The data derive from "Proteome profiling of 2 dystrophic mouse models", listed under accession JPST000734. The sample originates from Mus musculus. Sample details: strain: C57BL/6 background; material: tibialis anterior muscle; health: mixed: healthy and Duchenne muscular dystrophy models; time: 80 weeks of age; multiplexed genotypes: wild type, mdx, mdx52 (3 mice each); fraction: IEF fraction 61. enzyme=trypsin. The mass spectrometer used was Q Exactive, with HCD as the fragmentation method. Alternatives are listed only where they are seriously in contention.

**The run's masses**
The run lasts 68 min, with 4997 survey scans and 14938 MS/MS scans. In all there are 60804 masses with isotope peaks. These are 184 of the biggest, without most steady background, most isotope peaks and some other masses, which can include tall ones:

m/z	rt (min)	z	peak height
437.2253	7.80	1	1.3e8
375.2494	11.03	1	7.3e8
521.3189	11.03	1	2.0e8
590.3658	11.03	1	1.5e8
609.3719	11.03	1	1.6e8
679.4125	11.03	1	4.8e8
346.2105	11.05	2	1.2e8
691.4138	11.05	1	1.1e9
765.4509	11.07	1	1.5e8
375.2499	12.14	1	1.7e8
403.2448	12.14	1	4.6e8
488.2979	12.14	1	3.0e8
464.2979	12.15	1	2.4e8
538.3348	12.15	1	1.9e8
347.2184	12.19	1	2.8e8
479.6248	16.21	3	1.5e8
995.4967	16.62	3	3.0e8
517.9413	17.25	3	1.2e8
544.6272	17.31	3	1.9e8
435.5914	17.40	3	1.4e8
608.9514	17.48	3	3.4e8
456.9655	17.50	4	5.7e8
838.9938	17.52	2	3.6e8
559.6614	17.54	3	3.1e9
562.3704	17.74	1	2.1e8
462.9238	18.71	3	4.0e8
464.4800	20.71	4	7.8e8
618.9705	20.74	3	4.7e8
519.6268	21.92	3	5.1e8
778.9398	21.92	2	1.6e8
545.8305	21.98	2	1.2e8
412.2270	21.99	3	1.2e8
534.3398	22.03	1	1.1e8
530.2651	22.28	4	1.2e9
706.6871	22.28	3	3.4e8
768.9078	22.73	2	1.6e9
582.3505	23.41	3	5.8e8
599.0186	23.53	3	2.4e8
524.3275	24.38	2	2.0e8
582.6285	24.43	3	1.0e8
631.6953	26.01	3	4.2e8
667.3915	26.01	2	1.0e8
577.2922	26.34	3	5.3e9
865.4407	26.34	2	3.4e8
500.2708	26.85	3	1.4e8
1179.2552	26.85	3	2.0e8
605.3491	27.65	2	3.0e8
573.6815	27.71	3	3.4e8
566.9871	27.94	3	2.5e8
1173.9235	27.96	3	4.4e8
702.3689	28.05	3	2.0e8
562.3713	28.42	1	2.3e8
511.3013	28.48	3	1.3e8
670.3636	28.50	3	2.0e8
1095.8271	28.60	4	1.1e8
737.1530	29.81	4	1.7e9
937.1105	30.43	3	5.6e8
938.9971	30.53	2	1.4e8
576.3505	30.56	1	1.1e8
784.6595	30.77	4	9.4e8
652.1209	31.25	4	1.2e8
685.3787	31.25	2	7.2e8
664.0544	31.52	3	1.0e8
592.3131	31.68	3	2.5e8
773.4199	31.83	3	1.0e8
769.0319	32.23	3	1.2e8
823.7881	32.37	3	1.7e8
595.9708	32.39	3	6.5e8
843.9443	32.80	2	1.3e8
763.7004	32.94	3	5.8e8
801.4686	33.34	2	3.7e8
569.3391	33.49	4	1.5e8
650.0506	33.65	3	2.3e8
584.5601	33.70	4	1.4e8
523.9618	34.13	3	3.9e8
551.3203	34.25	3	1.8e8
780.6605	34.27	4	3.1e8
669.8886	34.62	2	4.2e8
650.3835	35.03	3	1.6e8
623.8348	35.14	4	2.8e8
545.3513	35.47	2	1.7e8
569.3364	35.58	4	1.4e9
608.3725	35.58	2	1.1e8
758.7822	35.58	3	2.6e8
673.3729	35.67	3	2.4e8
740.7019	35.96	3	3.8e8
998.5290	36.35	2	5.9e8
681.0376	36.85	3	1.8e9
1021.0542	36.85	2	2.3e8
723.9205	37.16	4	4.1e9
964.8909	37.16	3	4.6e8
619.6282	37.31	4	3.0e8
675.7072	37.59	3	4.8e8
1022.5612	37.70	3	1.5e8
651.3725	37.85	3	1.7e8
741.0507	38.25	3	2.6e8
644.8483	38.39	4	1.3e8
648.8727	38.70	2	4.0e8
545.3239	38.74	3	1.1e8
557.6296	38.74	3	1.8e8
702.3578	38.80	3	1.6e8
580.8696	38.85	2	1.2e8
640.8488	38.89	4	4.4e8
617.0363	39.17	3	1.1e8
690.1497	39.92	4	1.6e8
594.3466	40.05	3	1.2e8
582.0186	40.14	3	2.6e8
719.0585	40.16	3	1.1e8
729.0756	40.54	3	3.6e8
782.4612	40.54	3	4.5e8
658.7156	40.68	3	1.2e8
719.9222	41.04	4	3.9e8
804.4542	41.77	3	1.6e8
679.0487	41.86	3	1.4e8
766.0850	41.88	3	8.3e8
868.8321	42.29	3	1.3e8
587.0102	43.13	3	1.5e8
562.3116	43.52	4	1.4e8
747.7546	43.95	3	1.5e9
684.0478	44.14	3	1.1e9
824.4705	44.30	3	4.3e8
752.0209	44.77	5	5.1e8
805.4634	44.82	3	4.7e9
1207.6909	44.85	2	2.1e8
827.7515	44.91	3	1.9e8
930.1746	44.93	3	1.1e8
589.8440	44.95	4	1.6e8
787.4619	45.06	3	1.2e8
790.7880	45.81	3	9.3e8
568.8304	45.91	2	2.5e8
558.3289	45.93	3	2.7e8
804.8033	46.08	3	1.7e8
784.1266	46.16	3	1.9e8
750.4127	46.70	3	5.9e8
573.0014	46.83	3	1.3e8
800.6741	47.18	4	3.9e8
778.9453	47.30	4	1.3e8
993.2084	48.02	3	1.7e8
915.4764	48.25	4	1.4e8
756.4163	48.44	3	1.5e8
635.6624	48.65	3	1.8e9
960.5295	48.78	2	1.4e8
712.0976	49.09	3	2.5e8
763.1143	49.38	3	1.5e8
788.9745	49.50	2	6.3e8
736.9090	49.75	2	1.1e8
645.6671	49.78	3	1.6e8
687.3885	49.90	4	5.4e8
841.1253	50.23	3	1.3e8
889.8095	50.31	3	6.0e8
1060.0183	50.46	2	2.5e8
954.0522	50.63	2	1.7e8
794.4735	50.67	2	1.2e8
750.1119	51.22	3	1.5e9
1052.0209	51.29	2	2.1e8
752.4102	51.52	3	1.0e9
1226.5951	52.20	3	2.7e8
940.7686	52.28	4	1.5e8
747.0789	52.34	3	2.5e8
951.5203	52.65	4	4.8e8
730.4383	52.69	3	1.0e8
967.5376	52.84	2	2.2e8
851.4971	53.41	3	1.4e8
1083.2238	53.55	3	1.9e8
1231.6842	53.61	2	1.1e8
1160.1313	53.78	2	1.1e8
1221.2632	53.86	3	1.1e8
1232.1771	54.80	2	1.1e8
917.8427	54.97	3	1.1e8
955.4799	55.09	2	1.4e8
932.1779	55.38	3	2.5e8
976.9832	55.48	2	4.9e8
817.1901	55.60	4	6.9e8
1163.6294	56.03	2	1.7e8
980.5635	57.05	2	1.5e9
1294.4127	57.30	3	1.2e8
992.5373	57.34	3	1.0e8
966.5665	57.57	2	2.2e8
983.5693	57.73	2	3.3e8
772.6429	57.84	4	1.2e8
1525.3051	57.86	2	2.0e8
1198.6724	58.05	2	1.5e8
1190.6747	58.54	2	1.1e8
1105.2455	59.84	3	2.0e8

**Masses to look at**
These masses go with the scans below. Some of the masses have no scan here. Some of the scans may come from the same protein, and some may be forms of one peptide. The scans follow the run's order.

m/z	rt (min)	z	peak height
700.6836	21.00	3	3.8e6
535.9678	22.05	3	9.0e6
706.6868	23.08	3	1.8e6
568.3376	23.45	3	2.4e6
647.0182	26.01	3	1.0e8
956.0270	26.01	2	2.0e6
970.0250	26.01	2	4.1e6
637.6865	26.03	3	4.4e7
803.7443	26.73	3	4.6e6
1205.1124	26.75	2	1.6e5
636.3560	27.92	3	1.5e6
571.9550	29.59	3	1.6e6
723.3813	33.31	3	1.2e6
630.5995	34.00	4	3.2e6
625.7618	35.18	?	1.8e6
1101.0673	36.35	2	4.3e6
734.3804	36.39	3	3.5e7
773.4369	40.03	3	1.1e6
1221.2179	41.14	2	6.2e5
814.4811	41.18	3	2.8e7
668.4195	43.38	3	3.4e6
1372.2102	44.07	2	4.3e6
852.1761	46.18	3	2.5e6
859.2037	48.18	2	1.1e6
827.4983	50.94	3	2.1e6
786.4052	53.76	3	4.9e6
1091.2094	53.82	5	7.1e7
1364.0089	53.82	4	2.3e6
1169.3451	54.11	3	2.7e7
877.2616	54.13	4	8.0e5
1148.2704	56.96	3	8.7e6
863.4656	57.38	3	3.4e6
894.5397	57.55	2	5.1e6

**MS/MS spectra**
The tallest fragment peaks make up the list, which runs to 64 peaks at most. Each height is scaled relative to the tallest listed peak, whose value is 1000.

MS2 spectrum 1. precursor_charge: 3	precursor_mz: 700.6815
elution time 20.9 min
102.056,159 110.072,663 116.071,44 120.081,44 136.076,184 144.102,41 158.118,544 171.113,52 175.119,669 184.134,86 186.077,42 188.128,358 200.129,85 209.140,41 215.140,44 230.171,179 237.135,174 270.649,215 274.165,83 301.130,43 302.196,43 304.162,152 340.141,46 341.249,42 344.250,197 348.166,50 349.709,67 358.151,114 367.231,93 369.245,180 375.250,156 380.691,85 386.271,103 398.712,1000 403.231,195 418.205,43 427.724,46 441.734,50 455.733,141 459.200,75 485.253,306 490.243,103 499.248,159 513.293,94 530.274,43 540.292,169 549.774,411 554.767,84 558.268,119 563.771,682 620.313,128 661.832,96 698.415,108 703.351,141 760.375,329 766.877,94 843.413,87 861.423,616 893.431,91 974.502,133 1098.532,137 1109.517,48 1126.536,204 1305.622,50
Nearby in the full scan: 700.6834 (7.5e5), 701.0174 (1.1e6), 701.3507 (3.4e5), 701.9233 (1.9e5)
Fragment ions: 175.119 (y1+ +R); 304.162 (y2+ +E); 403.231 (y3+ +V); 540.292 (y4+ +H); 270.649 (y4++); 703.351 (y5+ +Y); 760.375 (y6+ +G); 380.691 (y6++); 861.423 (y7+ +T); 974.502 (y8+ +I); 386.271 (b1+ +(tmt)-R); 398.712 (b5++); 455.733 (b7++ +GG); 499.248 (b8++ +S); 1126.536 (b9+ +E); 563.771 (b9++); 620.313 (b10++ +I); 843.413 (y7-H2O+); 893.431 (b7-NH3+); 490.243 (b8-H2O++); 1109.517 (b9-NH3+); 554.767 (b9-H2O++); 661.832 (b11-H2O++); 209.140 (internal HV-CO); 215.140 (internal IT); 237.135 (internal HV); 301.130 (internal YH); 358.151 (internal GYH); 459.200 (internal TGYH); 102.056 (Imm-E); 110.072 (Imm-H); 136.076 (Imm-Y); 230.171 (whole tag)
Best match: (tmt)-RPTD(-h2o)DGGSEITGYHVER (0.40); else (tmt)-RPTDD(-h2o)GGSEITGYHVER (0.40); else (tmt)-RPT(-h2o)DDGGSEITGYHVER (0.05)
The doubt is over which residue is modified.
From: Titin (Ttn, A2ASS6)

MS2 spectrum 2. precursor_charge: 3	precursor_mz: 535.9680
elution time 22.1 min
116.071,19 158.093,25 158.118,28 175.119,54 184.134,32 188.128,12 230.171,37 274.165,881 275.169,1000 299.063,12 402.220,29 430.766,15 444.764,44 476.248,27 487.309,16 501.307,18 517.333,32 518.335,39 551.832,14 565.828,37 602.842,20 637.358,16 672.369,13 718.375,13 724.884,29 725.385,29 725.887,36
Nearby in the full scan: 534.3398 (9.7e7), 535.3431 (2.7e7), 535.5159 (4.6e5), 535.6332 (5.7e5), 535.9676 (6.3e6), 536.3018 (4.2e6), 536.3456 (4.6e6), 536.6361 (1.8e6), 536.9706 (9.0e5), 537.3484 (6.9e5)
Fragment ions: 175.119 (y1+ +R); 476.248 (y4+ +E(me)SA); 718.375 (y6+ +IE); 602.842 (y8++ +K(tmt)E); 402.220 (b2+ +(tmt)-GD); 444.764 (b4++ +K(tmt)E); 501.307 (b5++ +I); 565.828 (b6++ +E); 637.358 (b7++ +E(me)); 158.093 (y1-NH3+); 230.171 (whole tag)
Best match: (tmt)-GDK(tmt)EIEE(me)SAR (0.40)
From: Titin (Ttn, A2ASS6), if the peptide is right

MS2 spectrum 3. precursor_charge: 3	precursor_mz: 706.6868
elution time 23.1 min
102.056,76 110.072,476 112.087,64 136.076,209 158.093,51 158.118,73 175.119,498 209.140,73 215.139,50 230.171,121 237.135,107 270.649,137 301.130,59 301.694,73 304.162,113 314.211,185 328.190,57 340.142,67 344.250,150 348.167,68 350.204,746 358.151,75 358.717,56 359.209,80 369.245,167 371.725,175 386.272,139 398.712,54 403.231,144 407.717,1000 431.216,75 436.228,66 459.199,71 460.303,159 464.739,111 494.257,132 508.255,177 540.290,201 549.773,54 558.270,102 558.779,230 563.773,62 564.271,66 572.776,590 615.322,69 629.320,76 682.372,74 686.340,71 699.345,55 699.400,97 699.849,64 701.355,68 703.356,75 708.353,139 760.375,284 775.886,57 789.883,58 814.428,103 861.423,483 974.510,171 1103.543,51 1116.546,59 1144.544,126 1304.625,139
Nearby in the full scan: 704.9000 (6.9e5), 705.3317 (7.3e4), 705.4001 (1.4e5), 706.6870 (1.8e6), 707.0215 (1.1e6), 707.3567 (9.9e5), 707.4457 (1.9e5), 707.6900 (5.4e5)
Fragment ions: 175.119 (y1+ +R); 304.162 (y2+ +E); 403.231 (y3+ +V); 540.290 (y4+ +H); 270.649 (y4++); 703.356 (y5+ +Y); 760.375 (y6+ +G); 861.423 (y7+ +T); 431.216 (y7++); 974.510 (y8+ +I); 1103.543 (y9+ +E); 1304.625 (y12+ +GGS); 386.272 (b1+ +(tmt)-R); 699.400 (b4+ +PTD); 350.204 (b4++); 814.428 (b5+ +D); 407.717 (b5++); 436.228 (b6++ +G); 464.739 (b7++ +G); 508.255 (b8++ +S); 1144.544 (b9+ +E); 572.776 (b9++); 629.320 (b10++ +I); 708.353 (b12++ +TG); 789.883 (b13++ +Y); 158.093 (y1-NH3+); 682.372 (b4-NH3+); 398.712 (b5-H2O++); 563.773 (b9-H2O++); 699.345 (b12-H2O++); 1116.546 (a9+); 209.140 (internal HV-CO); 215.139 (internal IT); 237.135 (internal HV); 301.130 (internal YH); 358.151 (internal GYH); 459.199 (internal TGYH); 102.056 (Imm-E); 110.072 (Imm-H); 112.087 (Imm-R-NH3); 136.076 (Imm-Y); 230.171 (whole tag); 564.271 (b9-H2O++ iso1); 699.849 (b12-H2O++ iso1)
Best match: (tmt)-RPTDDGGSEITGYHVER (0.99)
From: Titin (Ttn, A2ASS6)

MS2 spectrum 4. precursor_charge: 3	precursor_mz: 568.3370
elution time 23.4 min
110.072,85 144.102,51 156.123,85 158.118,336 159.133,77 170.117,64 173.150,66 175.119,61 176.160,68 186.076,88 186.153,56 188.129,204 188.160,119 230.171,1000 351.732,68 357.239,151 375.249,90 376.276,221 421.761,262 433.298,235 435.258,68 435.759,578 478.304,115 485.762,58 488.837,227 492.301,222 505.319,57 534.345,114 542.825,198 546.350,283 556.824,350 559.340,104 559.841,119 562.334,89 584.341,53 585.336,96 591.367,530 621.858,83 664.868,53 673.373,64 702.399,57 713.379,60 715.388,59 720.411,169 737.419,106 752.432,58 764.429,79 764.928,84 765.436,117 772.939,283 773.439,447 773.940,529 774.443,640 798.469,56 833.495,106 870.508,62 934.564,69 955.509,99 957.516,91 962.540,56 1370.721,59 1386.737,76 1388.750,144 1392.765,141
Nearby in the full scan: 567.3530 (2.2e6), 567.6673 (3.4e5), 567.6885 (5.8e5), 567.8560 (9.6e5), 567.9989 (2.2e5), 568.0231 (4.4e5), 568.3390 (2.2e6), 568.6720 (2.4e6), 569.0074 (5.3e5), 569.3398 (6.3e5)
Fragment ions: 376.276 (y1+ +K(tmt)); 433.298 (y2+ +G); 534.345 (y3+ +T); 591.367 (y4+ +G); 720.411 (y5+ +E); 833.495 (y6+ +L); 962.540 (y7+ +E); 870.508 (b4+); 435.759 (b4++); 492.301 (b5++ +L); 556.824 (b6++ +E); 585.336 (b7++ +G); 702.399 (y5-H2O+); 562.334 (precursor-H2O+++); 230.171 (whole tag)
Best match: (tmt)-D(-h2o)GK(tmt)ELEGTGK(tmt) (0.85)
From: Titin (Ttn, A2ASS6)

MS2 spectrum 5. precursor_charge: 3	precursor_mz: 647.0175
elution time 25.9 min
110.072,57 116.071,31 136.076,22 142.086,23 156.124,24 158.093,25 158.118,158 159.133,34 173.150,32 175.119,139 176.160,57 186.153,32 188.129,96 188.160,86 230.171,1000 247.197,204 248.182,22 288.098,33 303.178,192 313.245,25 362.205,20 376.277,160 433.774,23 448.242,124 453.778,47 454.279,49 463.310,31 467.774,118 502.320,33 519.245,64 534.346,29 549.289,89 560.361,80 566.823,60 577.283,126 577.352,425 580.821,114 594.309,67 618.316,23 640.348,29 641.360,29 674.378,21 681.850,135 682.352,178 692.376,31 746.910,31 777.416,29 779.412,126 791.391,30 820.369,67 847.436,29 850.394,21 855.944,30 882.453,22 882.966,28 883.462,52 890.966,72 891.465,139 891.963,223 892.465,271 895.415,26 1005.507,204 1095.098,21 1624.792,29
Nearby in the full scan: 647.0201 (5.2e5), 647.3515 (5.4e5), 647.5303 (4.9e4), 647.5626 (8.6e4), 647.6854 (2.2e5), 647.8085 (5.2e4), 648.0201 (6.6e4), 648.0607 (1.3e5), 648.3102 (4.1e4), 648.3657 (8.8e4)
Fragment ions: 376.277 (y1+ +K(tmt)); 463.310 (y2+ +S); 577.352 (y4+ +GG); 692.376 (y5+ +D); 779.412 (y6+ +S); 1005.507 (y8+ +PE); 448.242 (b1+ +(tmt)-W(diox)); 577.283 (b2+ +E); 467.774 (b3++ +K(tmt)); 580.821 (b5++ +PE); 681.850 (b7++ +SD); 502.320 (y3-H2O+); 549.289 (a2+); 230.171 (whole tag); 682.352 (b7++ iso1)
Best match: (tmt)-W(diox)EK(tmt)PESDGGSK(tmt) (0.90)
From: Titin (Ttn, A2ASS6)

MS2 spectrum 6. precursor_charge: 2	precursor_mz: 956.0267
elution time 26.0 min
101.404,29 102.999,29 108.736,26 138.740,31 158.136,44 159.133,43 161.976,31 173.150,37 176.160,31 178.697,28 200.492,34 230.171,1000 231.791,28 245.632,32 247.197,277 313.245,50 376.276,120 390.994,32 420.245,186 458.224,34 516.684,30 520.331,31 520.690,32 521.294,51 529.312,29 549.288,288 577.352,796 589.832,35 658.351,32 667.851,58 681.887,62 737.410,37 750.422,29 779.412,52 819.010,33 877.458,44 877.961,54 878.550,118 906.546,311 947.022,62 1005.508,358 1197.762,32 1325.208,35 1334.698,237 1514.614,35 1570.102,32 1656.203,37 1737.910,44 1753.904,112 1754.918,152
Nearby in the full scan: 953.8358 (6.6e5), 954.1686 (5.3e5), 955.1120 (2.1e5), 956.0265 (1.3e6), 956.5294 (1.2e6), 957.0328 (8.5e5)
Against scan 5, this peptide measures about 27.99 Da lighter. The peaks in common include that scan's y1+, y4+, y6+ and y8+. Moved by the same mass, divided by the ion's charge: that scan's b1+ to 420.245, b2+ to 549.288, b7++ to 667.851.
Fragment ions: 376.276 (y1+ +K(tmt)); 520.331 (y3+ +GS); 577.352 (y4+ +G); 779.412 (y6+ +SD); 1005.508 (y8+ +PE); 681.887 (y9++ +K(tmt)); 420.245 (b1+ +(tmt)-W(kyn)); 549.288 (b2+ +E); 906.546 (b3+ +K(tmt)); 1334.698 (b7+); 667.851 (b7++); 737.410 (y10-H2O++); 521.294 (a2+); 878.550 (a3+); 947.022 (precursor-H2O++); 230.171 (whole tag)
Best match: (tmt)-W(kyn)EK(tmt)PESDGGSK(tmt) (0.90)
From: Titin (Ttn, A2ASS6)

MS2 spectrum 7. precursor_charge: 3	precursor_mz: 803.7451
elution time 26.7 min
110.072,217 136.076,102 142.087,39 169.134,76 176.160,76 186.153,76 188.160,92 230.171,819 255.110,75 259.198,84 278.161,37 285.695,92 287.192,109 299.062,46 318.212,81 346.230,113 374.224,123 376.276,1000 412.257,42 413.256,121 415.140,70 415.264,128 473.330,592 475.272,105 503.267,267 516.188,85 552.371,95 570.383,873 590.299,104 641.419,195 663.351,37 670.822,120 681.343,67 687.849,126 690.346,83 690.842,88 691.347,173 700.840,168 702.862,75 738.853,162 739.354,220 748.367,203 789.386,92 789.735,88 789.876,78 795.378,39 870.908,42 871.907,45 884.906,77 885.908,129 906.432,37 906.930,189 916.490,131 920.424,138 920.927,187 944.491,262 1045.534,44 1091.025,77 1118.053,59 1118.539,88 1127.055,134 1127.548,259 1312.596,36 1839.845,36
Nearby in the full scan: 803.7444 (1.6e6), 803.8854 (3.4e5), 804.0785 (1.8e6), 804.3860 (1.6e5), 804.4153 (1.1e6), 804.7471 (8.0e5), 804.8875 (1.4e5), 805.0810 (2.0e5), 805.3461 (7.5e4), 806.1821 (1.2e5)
Fragment ions: 376.276 (y1+ +K(tmt)); 473.330 (y2+ +P); 570.383 (y3+ +P); 285.695 (y3++); 641.419 (y4+ +A); 287.192 (b1+ +(tmt)-G); 374.224 (b2+ +S); 503.267 (b3+ +E); 590.299 (b4+ +S); 691.347 (b5+ +T); 748.367 (b6+ +G); 944.491 (b8+ +PV); 1045.534 (b9+ +T); 681.343 (b11++ +C(cam)R); 738.853 (b12++ +D); 884.906 (b14++ +EY); 1839.845 (b15+ +A); 920.424 (b15++); 552.371 (y3-H2O+); 259.198 (a1+); 346.230 (a2+); 475.272 (a3+); 663.351 (a5+); 916.490 (a8+); 136.076 (Imm-Y); 230.171 (whole tag); 739.354 (b12++ iso1); 920.927 (b15++ iso1)
Best match: (tmt)-GSESTGPVTC(cam)RDEYAPPK(tmt) (0.99)
From: Titin (Ttn, A2ASS6)

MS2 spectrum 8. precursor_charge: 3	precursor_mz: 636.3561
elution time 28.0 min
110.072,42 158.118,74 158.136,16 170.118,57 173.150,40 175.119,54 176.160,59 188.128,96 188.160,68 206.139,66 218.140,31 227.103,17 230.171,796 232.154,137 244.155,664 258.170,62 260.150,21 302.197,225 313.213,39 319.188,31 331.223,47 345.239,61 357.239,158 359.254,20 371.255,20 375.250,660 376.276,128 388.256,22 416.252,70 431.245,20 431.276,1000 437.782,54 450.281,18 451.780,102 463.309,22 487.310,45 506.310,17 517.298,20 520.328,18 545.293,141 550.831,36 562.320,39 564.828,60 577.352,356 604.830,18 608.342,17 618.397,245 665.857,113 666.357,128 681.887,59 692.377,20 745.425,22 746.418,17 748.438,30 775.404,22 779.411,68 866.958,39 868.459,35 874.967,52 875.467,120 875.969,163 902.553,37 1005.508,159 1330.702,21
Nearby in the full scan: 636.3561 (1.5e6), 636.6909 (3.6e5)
Relative to scan 6, this peptide measures about 3.99 Da lighter. Shared peaks include that scan's y1+, y3+, y4+, y6+, y8+ and y9++. Shifted by that mass, divided by the ion's charge: scan 6's b1+ to 416.252, b2+ to 545.293, b3+ to 902.553, b7+ to 1330.702, b7++ to 665.857.
Fragment ions: 376.276 (y1+ +K(tmt)); 463.309 (y2+ +S); 520.328 (y3+ +G); 577.352 (y4+ +G); 692.377 (y5+ +D); 779.411 (y6+ +S); 1005.508 (y8+ +PE); 681.887 (y9++ +K(tmt)); 416.252 (b1+ +(tmt)-W); 545.293 (b2+ +E); 902.553 (b3+ +K(tmt)); 451.780 (b3++); 564.828 (b5++ +PE); 608.342 (b6++ +S); 1330.702 (b7+ +D); 665.857 (b7++); 359.254 (y1-NH3+); 388.256 (a1+); 517.298 (a2+); 230.171 (whole tag); 666.357 (b7++ iso1)
Best match: (tmt)-WEK(tmt)PESDGGSK(tmt) (0.99)
From: Titin (Ttn, A2ASS6)

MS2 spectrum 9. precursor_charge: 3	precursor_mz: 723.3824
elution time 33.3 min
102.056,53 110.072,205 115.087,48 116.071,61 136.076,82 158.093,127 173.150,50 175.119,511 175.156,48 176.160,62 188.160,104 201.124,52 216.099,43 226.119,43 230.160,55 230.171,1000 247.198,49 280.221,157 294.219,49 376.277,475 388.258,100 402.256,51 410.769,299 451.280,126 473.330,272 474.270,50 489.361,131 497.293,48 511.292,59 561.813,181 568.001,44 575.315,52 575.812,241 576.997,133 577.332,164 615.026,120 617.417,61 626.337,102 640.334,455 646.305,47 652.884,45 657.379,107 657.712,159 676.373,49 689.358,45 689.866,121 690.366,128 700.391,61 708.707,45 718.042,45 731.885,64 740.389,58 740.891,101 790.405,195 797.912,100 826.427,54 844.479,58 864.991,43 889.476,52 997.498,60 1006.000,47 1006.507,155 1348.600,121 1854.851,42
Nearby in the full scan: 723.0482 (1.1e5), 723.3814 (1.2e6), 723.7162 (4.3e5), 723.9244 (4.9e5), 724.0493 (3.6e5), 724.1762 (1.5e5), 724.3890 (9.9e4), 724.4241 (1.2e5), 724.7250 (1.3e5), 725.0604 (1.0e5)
Fragment ions: 175.119 (y1+ +R); 474.270 (y4+ +AVE); 575.315 (y5+ +T); 689.358 (y6+ +N); 790.405 (y7+ +T); 889.476 (y8+ +V); 294.219 (b1++ +(tmt)-K(tmt)); 402.256 (b3++ +SE); 511.292 (b4++ +W(diox)); 575.812 (b5++ +E); 640.334 (b6++ +E); 689.866 (b7++ +V); 740.389 (b8++ +T); 158.093 (y1-NH3+); 1348.600 (y11-NH3+); 731.885 (b8-NH3++); 102.056 (Imm-E); 230.171 (whole tag); 690.366 (b7++ iso1); 740.891 (b8++ iso1)
Best match: (tmt)-K(tmt)SEW(diox)EEVTNTAVER (0.90)
From: Titin (Ttn, A2ASS6)

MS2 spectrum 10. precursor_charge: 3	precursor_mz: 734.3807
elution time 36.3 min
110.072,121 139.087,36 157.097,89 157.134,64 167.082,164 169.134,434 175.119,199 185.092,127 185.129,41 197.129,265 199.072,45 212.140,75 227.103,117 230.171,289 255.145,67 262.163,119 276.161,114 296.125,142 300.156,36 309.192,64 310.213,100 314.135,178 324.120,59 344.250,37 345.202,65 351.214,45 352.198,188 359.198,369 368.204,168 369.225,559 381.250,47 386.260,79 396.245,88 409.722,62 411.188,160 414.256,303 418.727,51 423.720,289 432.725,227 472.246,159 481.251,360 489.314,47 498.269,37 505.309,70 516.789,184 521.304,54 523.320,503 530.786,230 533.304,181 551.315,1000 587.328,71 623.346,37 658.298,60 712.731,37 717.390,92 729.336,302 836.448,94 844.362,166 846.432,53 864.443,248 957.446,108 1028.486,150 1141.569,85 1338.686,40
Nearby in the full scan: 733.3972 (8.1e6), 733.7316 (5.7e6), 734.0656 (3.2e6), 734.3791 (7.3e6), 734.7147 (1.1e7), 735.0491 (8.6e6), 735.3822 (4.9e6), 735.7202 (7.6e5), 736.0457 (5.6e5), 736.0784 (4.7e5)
Fragment ions: 175.119 (y1+ +R); 369.225 (y3+ +PP); 498.269 (y4+ +E); 658.298 (y5+ +C(cam)); 729.336 (y6+ +A); 844.362 (y7+ +D); 957.446 (y8+ +I); 1028.486 (y9+ +A); 1141.569 (y10+ +L); 414.256 (b2+ +(tmt)-PS); 551.315 (b3+ +H); 276.161 (b3++); 368.204 (b5++ +PS); 864.443 (b6+ +E); 432.725 (b6++); 481.251 (b7++ +P); 530.786 (b8++ +V); 587.328 (b9++ +L); 255.145 (y2-NH3+); 351.214 (y3-H2O+); 352.198 (y3-NH3+); 396.245 (b2-H2O+); 533.304 (b3-H2O+); 717.390 (b5-H2O+); 359.198 (b5-H2O++); 846.432 (b6-H2O+); 423.720 (b6-H2O++); 472.246 (b7-H2O++); 386.260 (a2+); 523.320 (a3+); 836.448 (a6+); 157.097 (internal PS-CO); 157.134 (internal LA-CO); 167.082 (internal PS-H2O); 169.134 (internal PV-CO); 185.092 (internal PS); 185.129 (internal LA); 197.129 (internal PV); 227.103 (internal EP); 296.125 (internal PSE-H2O); 300.156 (internal AID); 310.213 (internal PVL); 314.135 (internal PSE); 381.250 (internal PVLA); 411.188 (internal PSEP); 110.072 (Imm-H); 230.171 (whole tag)
Best match: (tmt)-PSHPSEPVLAIDAC(cam)EPPR (0.99)
From: Titin (Ttn, A2ASS6)

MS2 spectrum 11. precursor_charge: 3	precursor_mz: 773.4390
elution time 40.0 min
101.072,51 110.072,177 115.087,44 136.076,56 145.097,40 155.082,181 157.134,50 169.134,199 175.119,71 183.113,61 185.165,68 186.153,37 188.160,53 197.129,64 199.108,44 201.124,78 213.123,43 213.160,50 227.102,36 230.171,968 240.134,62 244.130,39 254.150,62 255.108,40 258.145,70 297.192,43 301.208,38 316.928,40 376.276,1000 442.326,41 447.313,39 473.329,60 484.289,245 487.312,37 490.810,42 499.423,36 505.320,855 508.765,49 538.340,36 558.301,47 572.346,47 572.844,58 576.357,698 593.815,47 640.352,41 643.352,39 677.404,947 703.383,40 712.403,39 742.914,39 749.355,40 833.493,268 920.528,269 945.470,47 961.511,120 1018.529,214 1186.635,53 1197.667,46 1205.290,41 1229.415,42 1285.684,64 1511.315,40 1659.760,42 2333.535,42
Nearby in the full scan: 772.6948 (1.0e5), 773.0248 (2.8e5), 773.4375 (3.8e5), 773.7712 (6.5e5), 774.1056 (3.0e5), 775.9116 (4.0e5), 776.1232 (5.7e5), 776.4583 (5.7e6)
Fragment ions: 376.276 (y1+ +K(tmt)); 505.320 (y2+ +E); 576.357 (y3+ +A); 677.404 (y4+ +T); 833.493 (y6+ +GV); 920.528 (y7+ +S); 213.160 (b2+ +VL); 484.289 (b4+ +DR); 961.511 (b9+); 1018.529 (b10+ +G); 558.301 (b11++ +P); 1285.684 (b13+ +VA); 643.352 (b13++); 487.312 (y2-H2O+); 185.165 (a2+); 155.082 (internal PG); 169.134 (internal PV-CO); 183.113 (internal IS-H2O); 197.129 (internal PV); 199.108 (internal PE-CO); 201.124 (internal IS); 227.102 (internal PE); 240.134 (internal ISG-H2O); 244.130 (internal SGV); 254.150 (internal GPV); 258.145 (internal ISG); 230.171 (whole tag)
Best match: VLDRPGPPEGPVAISGVTAEK(tmt) (0.95)
From: Titin (Ttn, A2ASS6)

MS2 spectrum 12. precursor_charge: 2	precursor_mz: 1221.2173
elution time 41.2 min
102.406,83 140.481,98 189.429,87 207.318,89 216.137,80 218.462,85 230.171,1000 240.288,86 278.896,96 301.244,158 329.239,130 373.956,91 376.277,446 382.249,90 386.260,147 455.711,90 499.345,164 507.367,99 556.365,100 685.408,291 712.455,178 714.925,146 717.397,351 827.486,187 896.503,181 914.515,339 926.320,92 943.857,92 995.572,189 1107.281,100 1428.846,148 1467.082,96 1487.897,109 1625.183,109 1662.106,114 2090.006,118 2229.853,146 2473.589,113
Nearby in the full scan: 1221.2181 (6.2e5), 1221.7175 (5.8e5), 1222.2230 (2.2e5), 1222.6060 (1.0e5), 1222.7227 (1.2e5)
Fragment ions: 376.277 (y1+ +K(tmt)); 717.397 (y4+ +PED); 1428.846 (y9+); 714.925 (y9++); 329.239 (b1+ +(tmt)-V); 386.260 (b2+ +G); 499.345 (b3+ +L); 556.365 (b4+ +G); 685.408 (b5+ +E); 827.486 (b7+ +AA); 914.515 (b8+ +S); 896.503 (b8-H2O+); 995.572 (b9-H2O+); 301.244 (a1+); 712.455 (internal PGTVK(tmt)); 230.171 (whole tag)
Best match: (tmt)-VGLGEAASVPGTVK(tmt)PEDK(tmt) (0.99)
From: Titin (Ttn, A2ASS6)

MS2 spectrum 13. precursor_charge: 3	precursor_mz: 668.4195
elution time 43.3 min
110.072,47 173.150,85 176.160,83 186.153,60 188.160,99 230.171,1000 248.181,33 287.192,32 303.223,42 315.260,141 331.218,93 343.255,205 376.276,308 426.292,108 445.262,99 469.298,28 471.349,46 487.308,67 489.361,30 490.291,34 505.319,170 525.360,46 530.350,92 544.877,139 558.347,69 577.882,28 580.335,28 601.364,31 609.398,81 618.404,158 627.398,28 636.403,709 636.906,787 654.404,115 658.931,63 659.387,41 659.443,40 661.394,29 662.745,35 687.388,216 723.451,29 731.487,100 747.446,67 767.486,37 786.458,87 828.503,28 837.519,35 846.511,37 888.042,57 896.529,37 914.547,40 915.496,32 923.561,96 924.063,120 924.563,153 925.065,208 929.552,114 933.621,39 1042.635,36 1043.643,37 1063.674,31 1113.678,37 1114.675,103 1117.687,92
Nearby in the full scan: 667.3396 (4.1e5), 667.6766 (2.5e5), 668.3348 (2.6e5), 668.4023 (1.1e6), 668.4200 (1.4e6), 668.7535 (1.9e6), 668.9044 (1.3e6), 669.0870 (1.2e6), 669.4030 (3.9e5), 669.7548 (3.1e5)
Fragment ions: 376.276 (y1+ +K(tmt)); 505.319 (y2+ +E); 618.404 (y3+ +L); 731.487 (y4+ +L); 544.877 (y5++ +K(tmt)); 609.398 (y6++ +E); 658.931 (y7++ +V); 723.451 (y8++ +E); 331.218 (b1+ +(tmt)-T); 445.262 (b2+ +N); 558.347 (b3+ +L); 687.388 (b4+ +E); 786.458 (b5+ +V); 915.496 (b6+ +E); 487.308 (y2-H2O+); 828.503 (y10-NH3++); 303.223 (a1+); 530.350 (a3+); 662.745 (precursor-NH3+++); 230.171 (whole tag)
Best match: (tmt)-TNLEVEK(tmt)LLEK(tmt) (0.99)
From: Titin (Ttn, A2ASS6)

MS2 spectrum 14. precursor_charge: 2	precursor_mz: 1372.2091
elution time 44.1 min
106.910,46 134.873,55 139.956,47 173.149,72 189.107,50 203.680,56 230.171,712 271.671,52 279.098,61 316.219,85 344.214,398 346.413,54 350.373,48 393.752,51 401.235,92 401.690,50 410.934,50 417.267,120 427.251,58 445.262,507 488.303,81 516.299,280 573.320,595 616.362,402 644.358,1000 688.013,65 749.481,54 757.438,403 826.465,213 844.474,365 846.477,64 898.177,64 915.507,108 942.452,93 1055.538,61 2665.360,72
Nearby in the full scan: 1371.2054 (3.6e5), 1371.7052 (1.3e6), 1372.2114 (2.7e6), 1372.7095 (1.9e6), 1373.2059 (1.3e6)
Fragment ions: 344.214 (b1+ +(tmt)-N); 445.262 (b2+ +T); 516.299 (b3+ +A); 573.320 (b4+ +G); 644.358 (b5+ +A); 757.438 (b6+ +I); 844.474 (b7+ +S); 915.507 (b8+ +A); 427.251 (b2-H2O+); 826.465 (b7-H2O+); 316.219 (a1+); 417.267 (a2+); 488.303 (a3+); 616.362 (a5+); 230.171 (whole tag)
Best match: (tmt)-NTAGAISAPSESTGTIIC(cam)K(tmt)DEY (0.85)
From: Titin (Ttn, A2ASS6)

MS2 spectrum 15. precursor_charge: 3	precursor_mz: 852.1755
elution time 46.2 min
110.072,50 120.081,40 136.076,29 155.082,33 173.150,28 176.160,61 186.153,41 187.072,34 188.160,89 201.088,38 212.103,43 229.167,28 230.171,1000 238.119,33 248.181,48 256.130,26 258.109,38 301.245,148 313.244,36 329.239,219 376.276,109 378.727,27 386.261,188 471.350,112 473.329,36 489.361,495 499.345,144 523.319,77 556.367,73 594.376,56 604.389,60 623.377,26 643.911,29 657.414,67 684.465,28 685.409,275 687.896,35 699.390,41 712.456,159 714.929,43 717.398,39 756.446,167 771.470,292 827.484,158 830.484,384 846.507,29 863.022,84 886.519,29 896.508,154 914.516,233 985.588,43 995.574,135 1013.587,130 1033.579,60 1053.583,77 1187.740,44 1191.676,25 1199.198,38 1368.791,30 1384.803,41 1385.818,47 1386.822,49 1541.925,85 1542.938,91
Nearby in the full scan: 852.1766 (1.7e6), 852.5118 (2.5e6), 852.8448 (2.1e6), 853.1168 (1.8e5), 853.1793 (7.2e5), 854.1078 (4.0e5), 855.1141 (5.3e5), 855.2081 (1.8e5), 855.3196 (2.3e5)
Compared with scan 12, the neutral mass is about 113.08 Da heavier. Recurring here: scan 12's b1+, b2+, b3+, b4+, b5+, b7+ and b8+. Moved by the same mass, divided by the ion's charge: scan 12's y1+ to 489.361 (y2+ here), y4+ to 830.484 (y5+ here), y9+ to 1541.925 (y10+ here), y9++ to 771.470 (y10++ here).
Fragment ions: 489.361 (y2+ +K(tmt)L); 604.389 (y3+ +D); 830.484 (y5+ +PE); 1187.740 (y6+ +K(tmt)); 594.376 (y6++); 643.911 (y7++ +V); 1541.925 (y10+ +PGT); 771.470 (y10++); 329.239 (b1+ +(tmt)-V); 386.261 (b2+ +G); 499.345 (b3+ +L); 556.367 (b4+ +G); 685.409 (b5+ +E); 756.446 (b6+ +A); 827.484 (b7+ +A); 914.516 (b8+ +S); 1013.587 (b9+ +V); 863.022 (b14++); 1033.579 (b17++ +PED); 896.508 (b8-H2O+); 995.574 (b9-H2O+); 301.245 (a1+); 471.350 (a3+); 657.414 (a5+); 886.519 (a8+); 985.588 (a9+); 846.507 (precursor-NH3+++); 155.082 (internal PG); 187.072 (internal GE); 201.088 (internal EA); 238.119 (internal PGT-H2O); 256.130 (internal PGT); 258.109 (internal GEA); 699.390 (internal K(tmt)PED); 712.456 (internal PGTVK(tmt)); 230.171 (whole tag); 1542.938 (y10+ iso1)
Best match: (tmt)-VGLGEAASVPGTVK(tmt)PEDK(tmt)L (0.99)
From: Titin (Ttn, A2ASS6)

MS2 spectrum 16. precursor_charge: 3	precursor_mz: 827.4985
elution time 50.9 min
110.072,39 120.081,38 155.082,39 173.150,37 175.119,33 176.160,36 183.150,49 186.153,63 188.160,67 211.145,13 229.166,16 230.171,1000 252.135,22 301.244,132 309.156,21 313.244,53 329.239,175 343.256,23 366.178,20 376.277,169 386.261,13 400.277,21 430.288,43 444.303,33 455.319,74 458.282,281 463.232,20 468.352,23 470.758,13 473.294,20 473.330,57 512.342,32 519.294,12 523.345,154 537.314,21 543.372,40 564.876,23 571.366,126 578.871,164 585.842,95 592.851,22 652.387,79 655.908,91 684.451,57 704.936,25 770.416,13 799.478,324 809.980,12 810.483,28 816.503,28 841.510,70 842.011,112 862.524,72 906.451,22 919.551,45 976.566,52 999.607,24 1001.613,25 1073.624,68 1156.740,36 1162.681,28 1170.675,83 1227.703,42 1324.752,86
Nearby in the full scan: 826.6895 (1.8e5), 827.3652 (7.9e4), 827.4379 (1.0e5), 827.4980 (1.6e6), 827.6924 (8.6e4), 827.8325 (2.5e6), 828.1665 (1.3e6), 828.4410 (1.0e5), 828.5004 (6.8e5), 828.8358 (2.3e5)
Fragment ions: 376.277 (y1+ +K(tmt)); 523.345 (y2+ +F); 652.387 (y3+ +E); 862.524 (y5+ +PI); 919.551 (y6+ +G); 976.566 (y7+ +G); 1073.624 (y8+ +P); 537.314 (y8++); 1170.675 (y9+ +P); 585.842 (y9++); 1227.703 (y10+ +G); 1324.752 (y11+ +P); 841.510 (y12++ +K(tmt)); 329.239 (b1+ +(tmt)-V); 458.282 (b2+ +Q(deam)); 571.366 (b3+ +I); 684.451 (b4+ +L); 799.478 (b5+ +D); 1156.740 (b6+ +K(tmt)); 578.871 (b6++); 655.908 (b8++ +PG); 809.980 (b12++); 301.244 (a1+); 430.288 (a2+); 543.372 (a3+); 155.082 (internal PG); 183.150 (internal PI-CO); 211.145 (internal PI); 252.135 (internal PGP); 309.156 (internal GPPG); 455.319 (internal K(tmt)P); 463.232 (internal PGPPGG); 473.294 (internal DK(tmt)); 512.342 (internal K(tmt)PG); 519.294 (internal PPGGPI); 120.081 (Imm-F); 230.171 (whole tag); 842.011 (y12++ iso1)
Best match: (tmt)-VQ(deam)ILDK(tmt)PGPPGGPIEFK(tmt) (0.99)
From: Titin (Ttn, A2ASS6)

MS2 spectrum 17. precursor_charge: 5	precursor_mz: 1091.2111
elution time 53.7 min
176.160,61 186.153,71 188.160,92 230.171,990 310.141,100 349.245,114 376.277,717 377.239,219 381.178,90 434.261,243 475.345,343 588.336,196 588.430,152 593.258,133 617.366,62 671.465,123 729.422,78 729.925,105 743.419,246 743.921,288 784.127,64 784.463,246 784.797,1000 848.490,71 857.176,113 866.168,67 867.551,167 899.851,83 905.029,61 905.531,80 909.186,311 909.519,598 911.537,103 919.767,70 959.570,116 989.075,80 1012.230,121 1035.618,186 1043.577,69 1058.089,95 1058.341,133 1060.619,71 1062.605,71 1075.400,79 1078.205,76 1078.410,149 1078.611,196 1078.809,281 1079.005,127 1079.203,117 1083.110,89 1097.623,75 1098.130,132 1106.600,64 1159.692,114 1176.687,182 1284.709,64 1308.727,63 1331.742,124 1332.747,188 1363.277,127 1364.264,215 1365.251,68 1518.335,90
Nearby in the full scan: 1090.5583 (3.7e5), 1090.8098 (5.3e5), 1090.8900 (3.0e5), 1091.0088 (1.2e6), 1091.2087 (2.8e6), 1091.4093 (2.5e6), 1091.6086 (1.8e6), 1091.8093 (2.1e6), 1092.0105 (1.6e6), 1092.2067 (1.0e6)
Fragment ions: 376.277 (y1+ +K(tmt)); 475.345 (y2+ +V); 588.430 (y3+ +L); 377.239 (b1+ +(tmt)-F); 434.261 (b2+ +G); 588.336 (b4+ +PG); 743.419 (b10++); 848.490 (b12++ +PL); 905.029 (b13++ +L); 1176.687 (b16++ +AK(tmt)D); 784.797 (b16+++); 866.168 (b18+++ +PF); 1363.277 (b19++ +E); 909.186 (b19+++); 1012.230 (b22+++ +PPD); 1106.600 (b25+++ +APD); 671.465 (y4-CH4SO+); 959.570 (y7-CH4SO+); 1060.619 (y8-CH4SO+); 1159.692 (y9-CH4SO+); 349.245 (a1+); 1078.205 (precursor-CH4SO^5); 310.141 (internal PPD); 381.178 (internal PPDA); 593.258 (internal PPDAPD); 867.551 (internal PLLAK(tmt)D); 230.171 (whole tag); 743.921 (b10++ iso1); 905.531 (b13++ iso1); 909.519 (b19+++ iso1); 1078.410 (precursor-CH4SO^5 iso1); 1078.611 (precursor-CH4SO^5 iso2); 1078.809 (precursor-CH4SO^5 iso3)
Best match: (tmt)-FGPGPPC(cam)VSK(tmt)PLLAK(tmt)DPFEPPDAPDK(tmt)PIVEDVTSNSM(ox)LVK(tmt) isolated at M+1 (0.70); else (tmt)-FGPGPPC(cam)VSK(tmt)PLLAK(tmt)DPFEPPDAPDK(tmt)P(ox)IVEDVTSNSMLVK(tmt) isolated at M+1 (0.05)
The doubt is over which residue is modified.
From: Titin (Ttn, A2ASS6), if the peptide is right

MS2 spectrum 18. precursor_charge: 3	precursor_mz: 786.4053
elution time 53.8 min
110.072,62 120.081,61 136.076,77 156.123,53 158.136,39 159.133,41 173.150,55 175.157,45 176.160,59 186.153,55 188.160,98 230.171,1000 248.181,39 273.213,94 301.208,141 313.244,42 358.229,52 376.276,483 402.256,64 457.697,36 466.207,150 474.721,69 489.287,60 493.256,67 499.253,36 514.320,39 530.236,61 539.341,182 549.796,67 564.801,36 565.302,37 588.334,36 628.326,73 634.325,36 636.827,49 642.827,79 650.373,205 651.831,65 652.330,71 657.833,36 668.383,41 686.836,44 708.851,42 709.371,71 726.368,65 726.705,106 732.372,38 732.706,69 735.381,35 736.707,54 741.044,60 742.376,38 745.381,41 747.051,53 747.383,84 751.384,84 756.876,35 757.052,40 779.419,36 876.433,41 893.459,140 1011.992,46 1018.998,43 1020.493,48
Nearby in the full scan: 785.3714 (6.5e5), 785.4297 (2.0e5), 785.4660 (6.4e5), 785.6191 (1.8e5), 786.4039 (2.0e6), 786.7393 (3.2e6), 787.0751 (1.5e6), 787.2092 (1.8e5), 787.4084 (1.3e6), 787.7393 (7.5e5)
Fragment ions: 376.276 (y1+ +K(tmt)); 539.341 (y2+ +Y); 474.721 (y5++ +NQE(ca)); 652.330 (y8++ +LIE); 301.208 (b1+ +(tmt)-A); 402.256 (b2+ +T); 489.287 (b3+ +S); 466.207 (y5-NH3++); 530.236 (y6-H2O++); 686.836 (y9-H2O++); 1020.493 (y15-NH3++); 273.213 (a1+); 136.076 (Imm-Y); 230.171 (whole tag)
Best match: (tmt)-ATSYTITSLIENQEYK(tmt) with a calcium ion in place of two protons (+37.947 Da); the site is not settled (0.40)
From: Titin (Ttn, A2ASS6), if the peptide is right

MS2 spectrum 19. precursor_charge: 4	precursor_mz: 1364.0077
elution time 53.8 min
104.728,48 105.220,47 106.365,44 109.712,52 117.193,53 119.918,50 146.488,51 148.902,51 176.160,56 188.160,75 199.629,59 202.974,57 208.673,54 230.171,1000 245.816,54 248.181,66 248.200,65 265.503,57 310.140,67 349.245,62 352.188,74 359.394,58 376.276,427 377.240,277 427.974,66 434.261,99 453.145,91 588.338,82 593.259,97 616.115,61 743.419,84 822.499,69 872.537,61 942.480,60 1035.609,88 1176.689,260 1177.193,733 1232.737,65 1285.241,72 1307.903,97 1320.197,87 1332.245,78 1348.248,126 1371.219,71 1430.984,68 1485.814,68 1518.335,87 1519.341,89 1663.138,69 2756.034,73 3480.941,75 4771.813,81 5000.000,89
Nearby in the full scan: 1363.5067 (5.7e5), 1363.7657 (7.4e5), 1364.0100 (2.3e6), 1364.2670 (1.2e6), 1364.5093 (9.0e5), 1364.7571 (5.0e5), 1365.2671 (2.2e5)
Fragment ions: 376.276 (y1+ +K(tmt)); 822.499 (y5+); 377.240 (b1+ +(tmt)-F); 434.261 (b2+ +G); 588.338 (b4+ +PG); 942.480 (b7+ +PPC(cam)); 743.419 (b10++ +VSK(tmt)); 1176.689 (b16++); 872.537 (y6-CH4SO+); 349.245 (a1+); 310.140 (internal PPD); 593.259 (internal PPDAPD); 230.171 (whole tag); 1177.193 (b16++ iso1)
Best match: (tmt)-FGPGPPC(cam)VSK(tmt)PLLAK(tmt)DPFEPPDAPDK(tmt)PIVEDVTSNSM(ox)LVK(tmt) isolated at M+2 (0.40); else (tmt)-FGPGPPC(cam)VSK(tmt)PLLAK(tmt)DPFEPPDAPDK(tmt)PIVEDVTSN(deam)SM(ox)LVK(tmt) isolated at M+1 (0.20)
The 1 Da shift has two readings: isotope or deamidation.
From: Titin (Ttn, A2ASS6), if the peptide is right

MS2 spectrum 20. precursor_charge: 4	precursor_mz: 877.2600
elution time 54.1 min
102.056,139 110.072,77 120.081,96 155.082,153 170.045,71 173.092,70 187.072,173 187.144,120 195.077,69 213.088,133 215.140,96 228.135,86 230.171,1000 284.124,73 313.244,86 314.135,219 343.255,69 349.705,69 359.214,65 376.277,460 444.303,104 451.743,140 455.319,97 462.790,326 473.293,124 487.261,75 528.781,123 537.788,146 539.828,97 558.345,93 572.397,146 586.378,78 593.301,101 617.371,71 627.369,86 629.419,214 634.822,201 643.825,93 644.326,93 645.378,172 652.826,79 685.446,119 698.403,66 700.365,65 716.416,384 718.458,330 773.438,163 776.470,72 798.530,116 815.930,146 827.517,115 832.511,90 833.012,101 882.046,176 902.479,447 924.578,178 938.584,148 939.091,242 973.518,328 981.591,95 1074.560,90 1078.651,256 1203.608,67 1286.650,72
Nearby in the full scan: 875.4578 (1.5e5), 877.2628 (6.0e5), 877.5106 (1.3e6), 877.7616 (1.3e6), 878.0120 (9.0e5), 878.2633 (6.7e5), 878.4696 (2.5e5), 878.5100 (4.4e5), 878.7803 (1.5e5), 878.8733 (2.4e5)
Fragment ions: 376.277 (y1+ +K(tmt)); 572.397 (y3+ +PV); 629.419 (y4+ +G); 827.517 (y6+ +PT); 924.578 (y7+ +P); 462.790 (y7++); 981.591 (y8+ +G); 1078.651 (y9+ +P); 539.828 (y9++); 718.458 (y10++ +K(tmt)); 832.511 (y12++ +LD); 882.046 (y13++ +V); 938.584 (y14++ +I); 343.255 (b1+ +(tmt)-L); 444.303 (b2+ +T); 558.345 (b3+ +N); 645.378 (b4+ +S); 716.416 (b5+ +A); 773.438 (b6+ +G); 902.479 (b7+ +E); 973.518 (b8+ +A); 1074.560 (b9+ +T); 1203.608 (b10+ +E); 627.369 (b4-H2O+); 698.403 (b5-H2O+); 1286.650 (b11-H2O+); 155.082 (internal PG); 173.092 (internal AT); 187.072 (internal GE); 187.144 (internal TL-CO); 215.140 (internal TL); 228.135 (internal LN); 455.319 (internal K(tmt)P); 473.293 (internal DK(tmt)); 586.378 (internal LDK(tmt)); 685.446 (internal VLDK(tmt)); 102.056 (Imm-E); 230.171 (whole tag); 833.012 (y12++ iso1); 939.091 (y14++ iso1)
Best match: (tmt)-LTNSAGEATETLNVIVLDK(tmt)PGPPTGPVK(tmt) (0.99)
From: Titin (Ttn, A2ASS6)

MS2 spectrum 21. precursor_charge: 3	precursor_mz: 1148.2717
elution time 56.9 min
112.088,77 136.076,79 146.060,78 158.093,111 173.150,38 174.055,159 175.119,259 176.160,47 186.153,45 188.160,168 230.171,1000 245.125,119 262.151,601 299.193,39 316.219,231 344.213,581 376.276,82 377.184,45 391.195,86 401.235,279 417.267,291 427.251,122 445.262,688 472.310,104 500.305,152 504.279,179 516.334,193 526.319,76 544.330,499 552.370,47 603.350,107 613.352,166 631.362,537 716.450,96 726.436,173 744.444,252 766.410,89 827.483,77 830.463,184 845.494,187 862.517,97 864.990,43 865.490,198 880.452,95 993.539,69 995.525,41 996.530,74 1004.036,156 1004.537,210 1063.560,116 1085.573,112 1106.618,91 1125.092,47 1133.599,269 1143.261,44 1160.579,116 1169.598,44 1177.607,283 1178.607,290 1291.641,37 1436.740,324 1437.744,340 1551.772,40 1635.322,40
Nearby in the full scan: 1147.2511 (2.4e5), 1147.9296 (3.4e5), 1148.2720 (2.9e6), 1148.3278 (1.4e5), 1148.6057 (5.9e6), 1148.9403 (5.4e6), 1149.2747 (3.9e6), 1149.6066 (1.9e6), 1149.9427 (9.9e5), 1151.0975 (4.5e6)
Fragment ions: 175.119 (y1+ +R); 262.151 (y2+ +S); 391.195 (y3+ +E); 504.279 (y4+ +L); 603.350 (y5+ +V); 766.410 (y6+ +Y); 880.452 (y7+ +N); 993.539 (y8+ +I); 1106.618 (y9+ +I); 1436.740 (y13+); 1551.772 (y14+ +D); 1133.599 (y18++); 344.213 (b1+ +(tmt)-N); 445.262 (b2+ +T); 544.330 (b3+ +V); 631.362 (b4+ +S); 744.444 (b5+ +L); 845.494 (b6+ +T); 1063.560 (b7+ +W(diox)); 1177.607 (b8+ +N); 864.990 (b11++ +PPK(tmt)); 1004.036 (b13++ +YD); 158.093 (y1-NH3+); 245.125 (y2-NH3+); 1125.092 (y18-NH3++); 427.251 (b2-H2O+); 526.319 (b3-H2O+); 613.352 (b4-H2O+); 726.436 (b5-H2O+); 827.483 (b6-H2O+); 1160.579 (b8-NH3+); 995.525 (b13-NH3++); 316.219 (a1+); 417.267 (a2+); 516.334 (a3+); 716.450 (a5+); 377.184 (internal NYV); 552.370 (internal PPK(tmt)); 830.463 (internal PPK(tmt)YD); 112.088 (Imm-R-NH3); 136.076 (Imm-Y); 230.171 (whole tag); 1004.537 (b13++ iso1); 1178.607 (b8+ iso1); 1437.744 (y13+ iso1)
Best match: (tmt)-NTVSLTW(diox)NPPK(tmt)YDGGSEIINYVLESR (0.90)
From: Titin (Ttn, A2ASS6)

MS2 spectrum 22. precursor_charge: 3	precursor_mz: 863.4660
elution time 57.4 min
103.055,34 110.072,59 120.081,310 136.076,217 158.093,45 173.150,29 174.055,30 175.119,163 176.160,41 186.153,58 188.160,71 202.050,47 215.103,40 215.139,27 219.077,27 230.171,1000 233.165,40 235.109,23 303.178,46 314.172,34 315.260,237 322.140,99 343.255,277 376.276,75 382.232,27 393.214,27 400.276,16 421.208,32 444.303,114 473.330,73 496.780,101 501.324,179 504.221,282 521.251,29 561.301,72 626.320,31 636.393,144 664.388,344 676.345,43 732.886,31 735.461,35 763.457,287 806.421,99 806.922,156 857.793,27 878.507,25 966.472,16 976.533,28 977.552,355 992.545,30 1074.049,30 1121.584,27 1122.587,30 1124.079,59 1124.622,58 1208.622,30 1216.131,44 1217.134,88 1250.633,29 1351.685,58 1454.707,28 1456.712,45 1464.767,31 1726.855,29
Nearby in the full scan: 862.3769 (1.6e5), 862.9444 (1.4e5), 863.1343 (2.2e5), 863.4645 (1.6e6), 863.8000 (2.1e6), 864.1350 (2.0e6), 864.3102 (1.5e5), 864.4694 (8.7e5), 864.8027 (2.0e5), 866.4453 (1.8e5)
Fragment ions: 175.119 (y1+ +R); 303.178 (y2+ +Q); 521.251 (y3+ +W(diox)); 878.507 (y4+ +K(tmt)); 992.545 (y5+ +N); 496.780 (y5++); 1121.584 (y6+ +E); 561.301 (y6++); 1250.633 (y7+ +E); 1351.685 (y8+ +T); 676.345 (y8++); 1464.767 (y9+ +L); 732.886 (y9++); 806.421 (y10++ +F); 1726.855 (y11+ +D); 343.255 (b1+ +(tmt)-I); 444.303 (b2+ +T); 501.324 (b3+ +G); 664.388 (b4+ +Y); 763.457 (b5+ +V); 977.552 (b7+ +VD); 1124.622 (b8+ +F); 158.093 (y1-NH3+); 504.221 (y3-NH3+); 315.260 (a1+); 473.330 (a3+); 636.393 (a4+); 735.461 (a5+); 857.793 (precursor-NH3+++); 215.103 (internal VD); 215.139 (internal LT); 314.172 (internal VVD); 322.140 (internal TGY); 421.208 (internal TGYV); 120.081 (Imm-F); 136.076 (Imm-Y); 230.171 (whole tag); 806.922 (y10++ iso1); 1122.587 (y6+ iso1)
Best match: (tmt)-ITGYVVDFLTEENK(tmt)W(diox)QR (0.90)
From: Titin (Ttn, A2ASS6)

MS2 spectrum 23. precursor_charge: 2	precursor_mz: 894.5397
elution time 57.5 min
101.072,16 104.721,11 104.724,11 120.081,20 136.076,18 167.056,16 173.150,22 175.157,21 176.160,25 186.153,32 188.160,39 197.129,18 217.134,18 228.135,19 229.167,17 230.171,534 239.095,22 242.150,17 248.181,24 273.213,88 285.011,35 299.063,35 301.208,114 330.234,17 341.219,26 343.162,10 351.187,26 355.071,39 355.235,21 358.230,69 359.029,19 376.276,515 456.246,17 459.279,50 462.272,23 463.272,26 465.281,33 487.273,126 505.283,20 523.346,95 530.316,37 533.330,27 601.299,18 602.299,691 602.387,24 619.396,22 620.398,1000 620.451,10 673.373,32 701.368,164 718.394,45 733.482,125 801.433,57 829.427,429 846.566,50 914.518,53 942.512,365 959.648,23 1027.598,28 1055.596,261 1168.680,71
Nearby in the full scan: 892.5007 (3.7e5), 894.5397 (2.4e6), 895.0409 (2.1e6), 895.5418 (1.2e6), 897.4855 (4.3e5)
Fragment ions: 376.276 (y1+ +K(tmt)); 523.346 (y2+ +F); 620.398 (y3+ +P); 733.482 (y4+ +I); 846.566 (y5+ +L); 959.648 (y6+ +L); 301.208 (b1+ +(tmt)-A); 358.230 (b2+ +G); 487.273 (b3+ +E); 602.299 (b4+ +D); 701.368 (b5+ +V); 829.427 (b6+ +Q); 942.512 (b7+ +L); 1055.596 (b8+ +L); 1168.680 (b9+ +I); 602.387 (y3-H2O+); 273.213 (a1+); 330.234 (a2+); 459.279 (a3+); 673.373 (a5+); 801.433 (a6+); 914.518 (a7+); 1027.598 (a8+); 228.135 (internal VQ); 242.150 (internal QL); 341.219 (internal VQL); 343.162 (internal DVQ); 355.235 (internal QLL); 456.246 (internal DVQL); 101.072 (Imm-Q); 120.081 (Imm-F); 230.171 (whole tag)
Best match: (tmt)-AGEDVQLLIPFK(tmt) (0.99)
From: Titin (Ttn, A2ASS6)

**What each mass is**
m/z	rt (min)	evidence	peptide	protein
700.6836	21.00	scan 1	(tmt)-RPTD(-h2o)DGGSEITGYHVER (site uncertain)	Ttn
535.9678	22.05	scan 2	(tmt)-GDK(tmt)EIEE(me)SAR (only a guess)	Ttn, if the peptide is right
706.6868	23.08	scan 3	(tmt)-RPTDDGGSEITGYHVER	Ttn
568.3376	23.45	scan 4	(tmt)-D(-h2o)GK(tmt)ELEGTGK(tmt)	Ttn
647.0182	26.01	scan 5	(tmt)-W(diox)EK(tmt)PESDGGSK(tmt)	Ttn
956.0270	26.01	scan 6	(tmt)-W(kyn)EK(tmt)PESDGGSK(tmt)	Ttn
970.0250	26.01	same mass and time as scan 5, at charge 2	(tmt)-W(diox)EK(tmt)PESDGGSK(tmt)	Ttn
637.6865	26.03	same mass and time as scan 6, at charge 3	(tmt)-W(kyn)EK(tmt)PESDGGSK(tmt)	Ttn
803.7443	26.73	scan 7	(tmt)-GSESTGPVTC(cam)RDEYAPPK(tmt)	Ttn
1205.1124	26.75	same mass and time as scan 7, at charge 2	(tmt)-GSESTGPVTC(cam)RDEYAPPK(tmt)	Ttn
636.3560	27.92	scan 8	(tmt)-WEK(tmt)PESDGGSK(tmt)	Ttn
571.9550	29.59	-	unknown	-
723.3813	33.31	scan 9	(tmt)-K(tmt)SEW(diox)EEVTNTAVER	Ttn
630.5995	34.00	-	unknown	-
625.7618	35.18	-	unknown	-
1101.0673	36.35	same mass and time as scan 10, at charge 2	(tmt)-PSHPSEPVLAIDAC(cam)EPPR	Ttn
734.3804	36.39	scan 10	(tmt)-PSHPSEPVLAIDAC(cam)EPPR	Ttn
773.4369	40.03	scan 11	VLDRPGPPEGPVAISGVTAEK(tmt)	Ttn
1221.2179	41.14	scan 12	(tmt)-VGLGEAASVPGTVK(tmt)PEDK(tmt)	Ttn
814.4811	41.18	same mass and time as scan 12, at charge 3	(tmt)-VGLGEAASVPGTVK(tmt)PEDK(tmt)	Ttn
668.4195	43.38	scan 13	(tmt)-TNLEVEK(tmt)LLEK(tmt)	Ttn
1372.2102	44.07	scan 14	(tmt)-NTAGAISAPSESTGTIIC(cam)K(tmt)DEY	Ttn
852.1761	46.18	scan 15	(tmt)-VGLGEAASVPGTVK(tmt)PEDK(tmt)L	Ttn
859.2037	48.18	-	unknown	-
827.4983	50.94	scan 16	(tmt)-VQ(deam)ILDK(tmt)PGPPGGPIEFK(tmt)	Ttn
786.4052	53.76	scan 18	(tmt)-ATSYTITSLIENQEYK(tmt) plus a calcium ion in place of two protons (+37.947 Da), site not determined (only a guess)	Ttn, if the peptide is right
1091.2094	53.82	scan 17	(tmt)-FGPGPPC(cam)VSK(tmt)PLLAK(tmt)DPFEPPDAPDK(tmt)PIVEDVTSNSM(ox)LVK(tmt) isolated at M+1 (uncertain)	Ttn, if the peptide is right
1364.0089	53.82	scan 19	(tmt)-FGPGPPC(cam)VSK(tmt)PLLAK(tmt)DPFEPPDAPDK(tmt)PIVEDVTSNSM(ox)LVK(tmt) isolated at M+2 (only a guess)	Ttn, if the peptide is right
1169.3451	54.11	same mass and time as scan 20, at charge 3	(tmt)-LTNSAGEATETLNVIVLDK(tmt)PGPPTGPVK(tmt)	Ttn
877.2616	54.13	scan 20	(tmt)-LTNSAGEATETLNVIVLDK(tmt)PGPPTGPVK(tmt)	Ttn
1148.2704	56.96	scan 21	(tmt)-NTVSLTW(diox)NPPK(tmt)YDGGSEIINYVLESR	Ttn
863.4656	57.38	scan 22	(tmt)-ITGYVVDFLTEENK(tmt)W(diox)QR	Ttn
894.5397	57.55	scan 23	(tmt)-AGEDVQLLIPFK(tmt)	Ttn

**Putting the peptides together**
- Scans 1, 3, 4, 5, 6, 7, 8, 9, 10, 11, 12, 13, 14, 15, 16, 20, 21, 22 and 23: 16 peptides of Titin (Ttn, A2ASS6). These scans cover residues 17332-17345, 18520-18545, 21704-21720, 22141-22162, 22383-22399, 23287-23296, 24011-24038, 24422-24442, 24685-24695, 25790-25808, 27105-27115, 28544-28561, 28749-28765, 29074-29085 and 30817-30834 of its 35213 residues. Scans 2, 17, 18 and 19 may belong here too.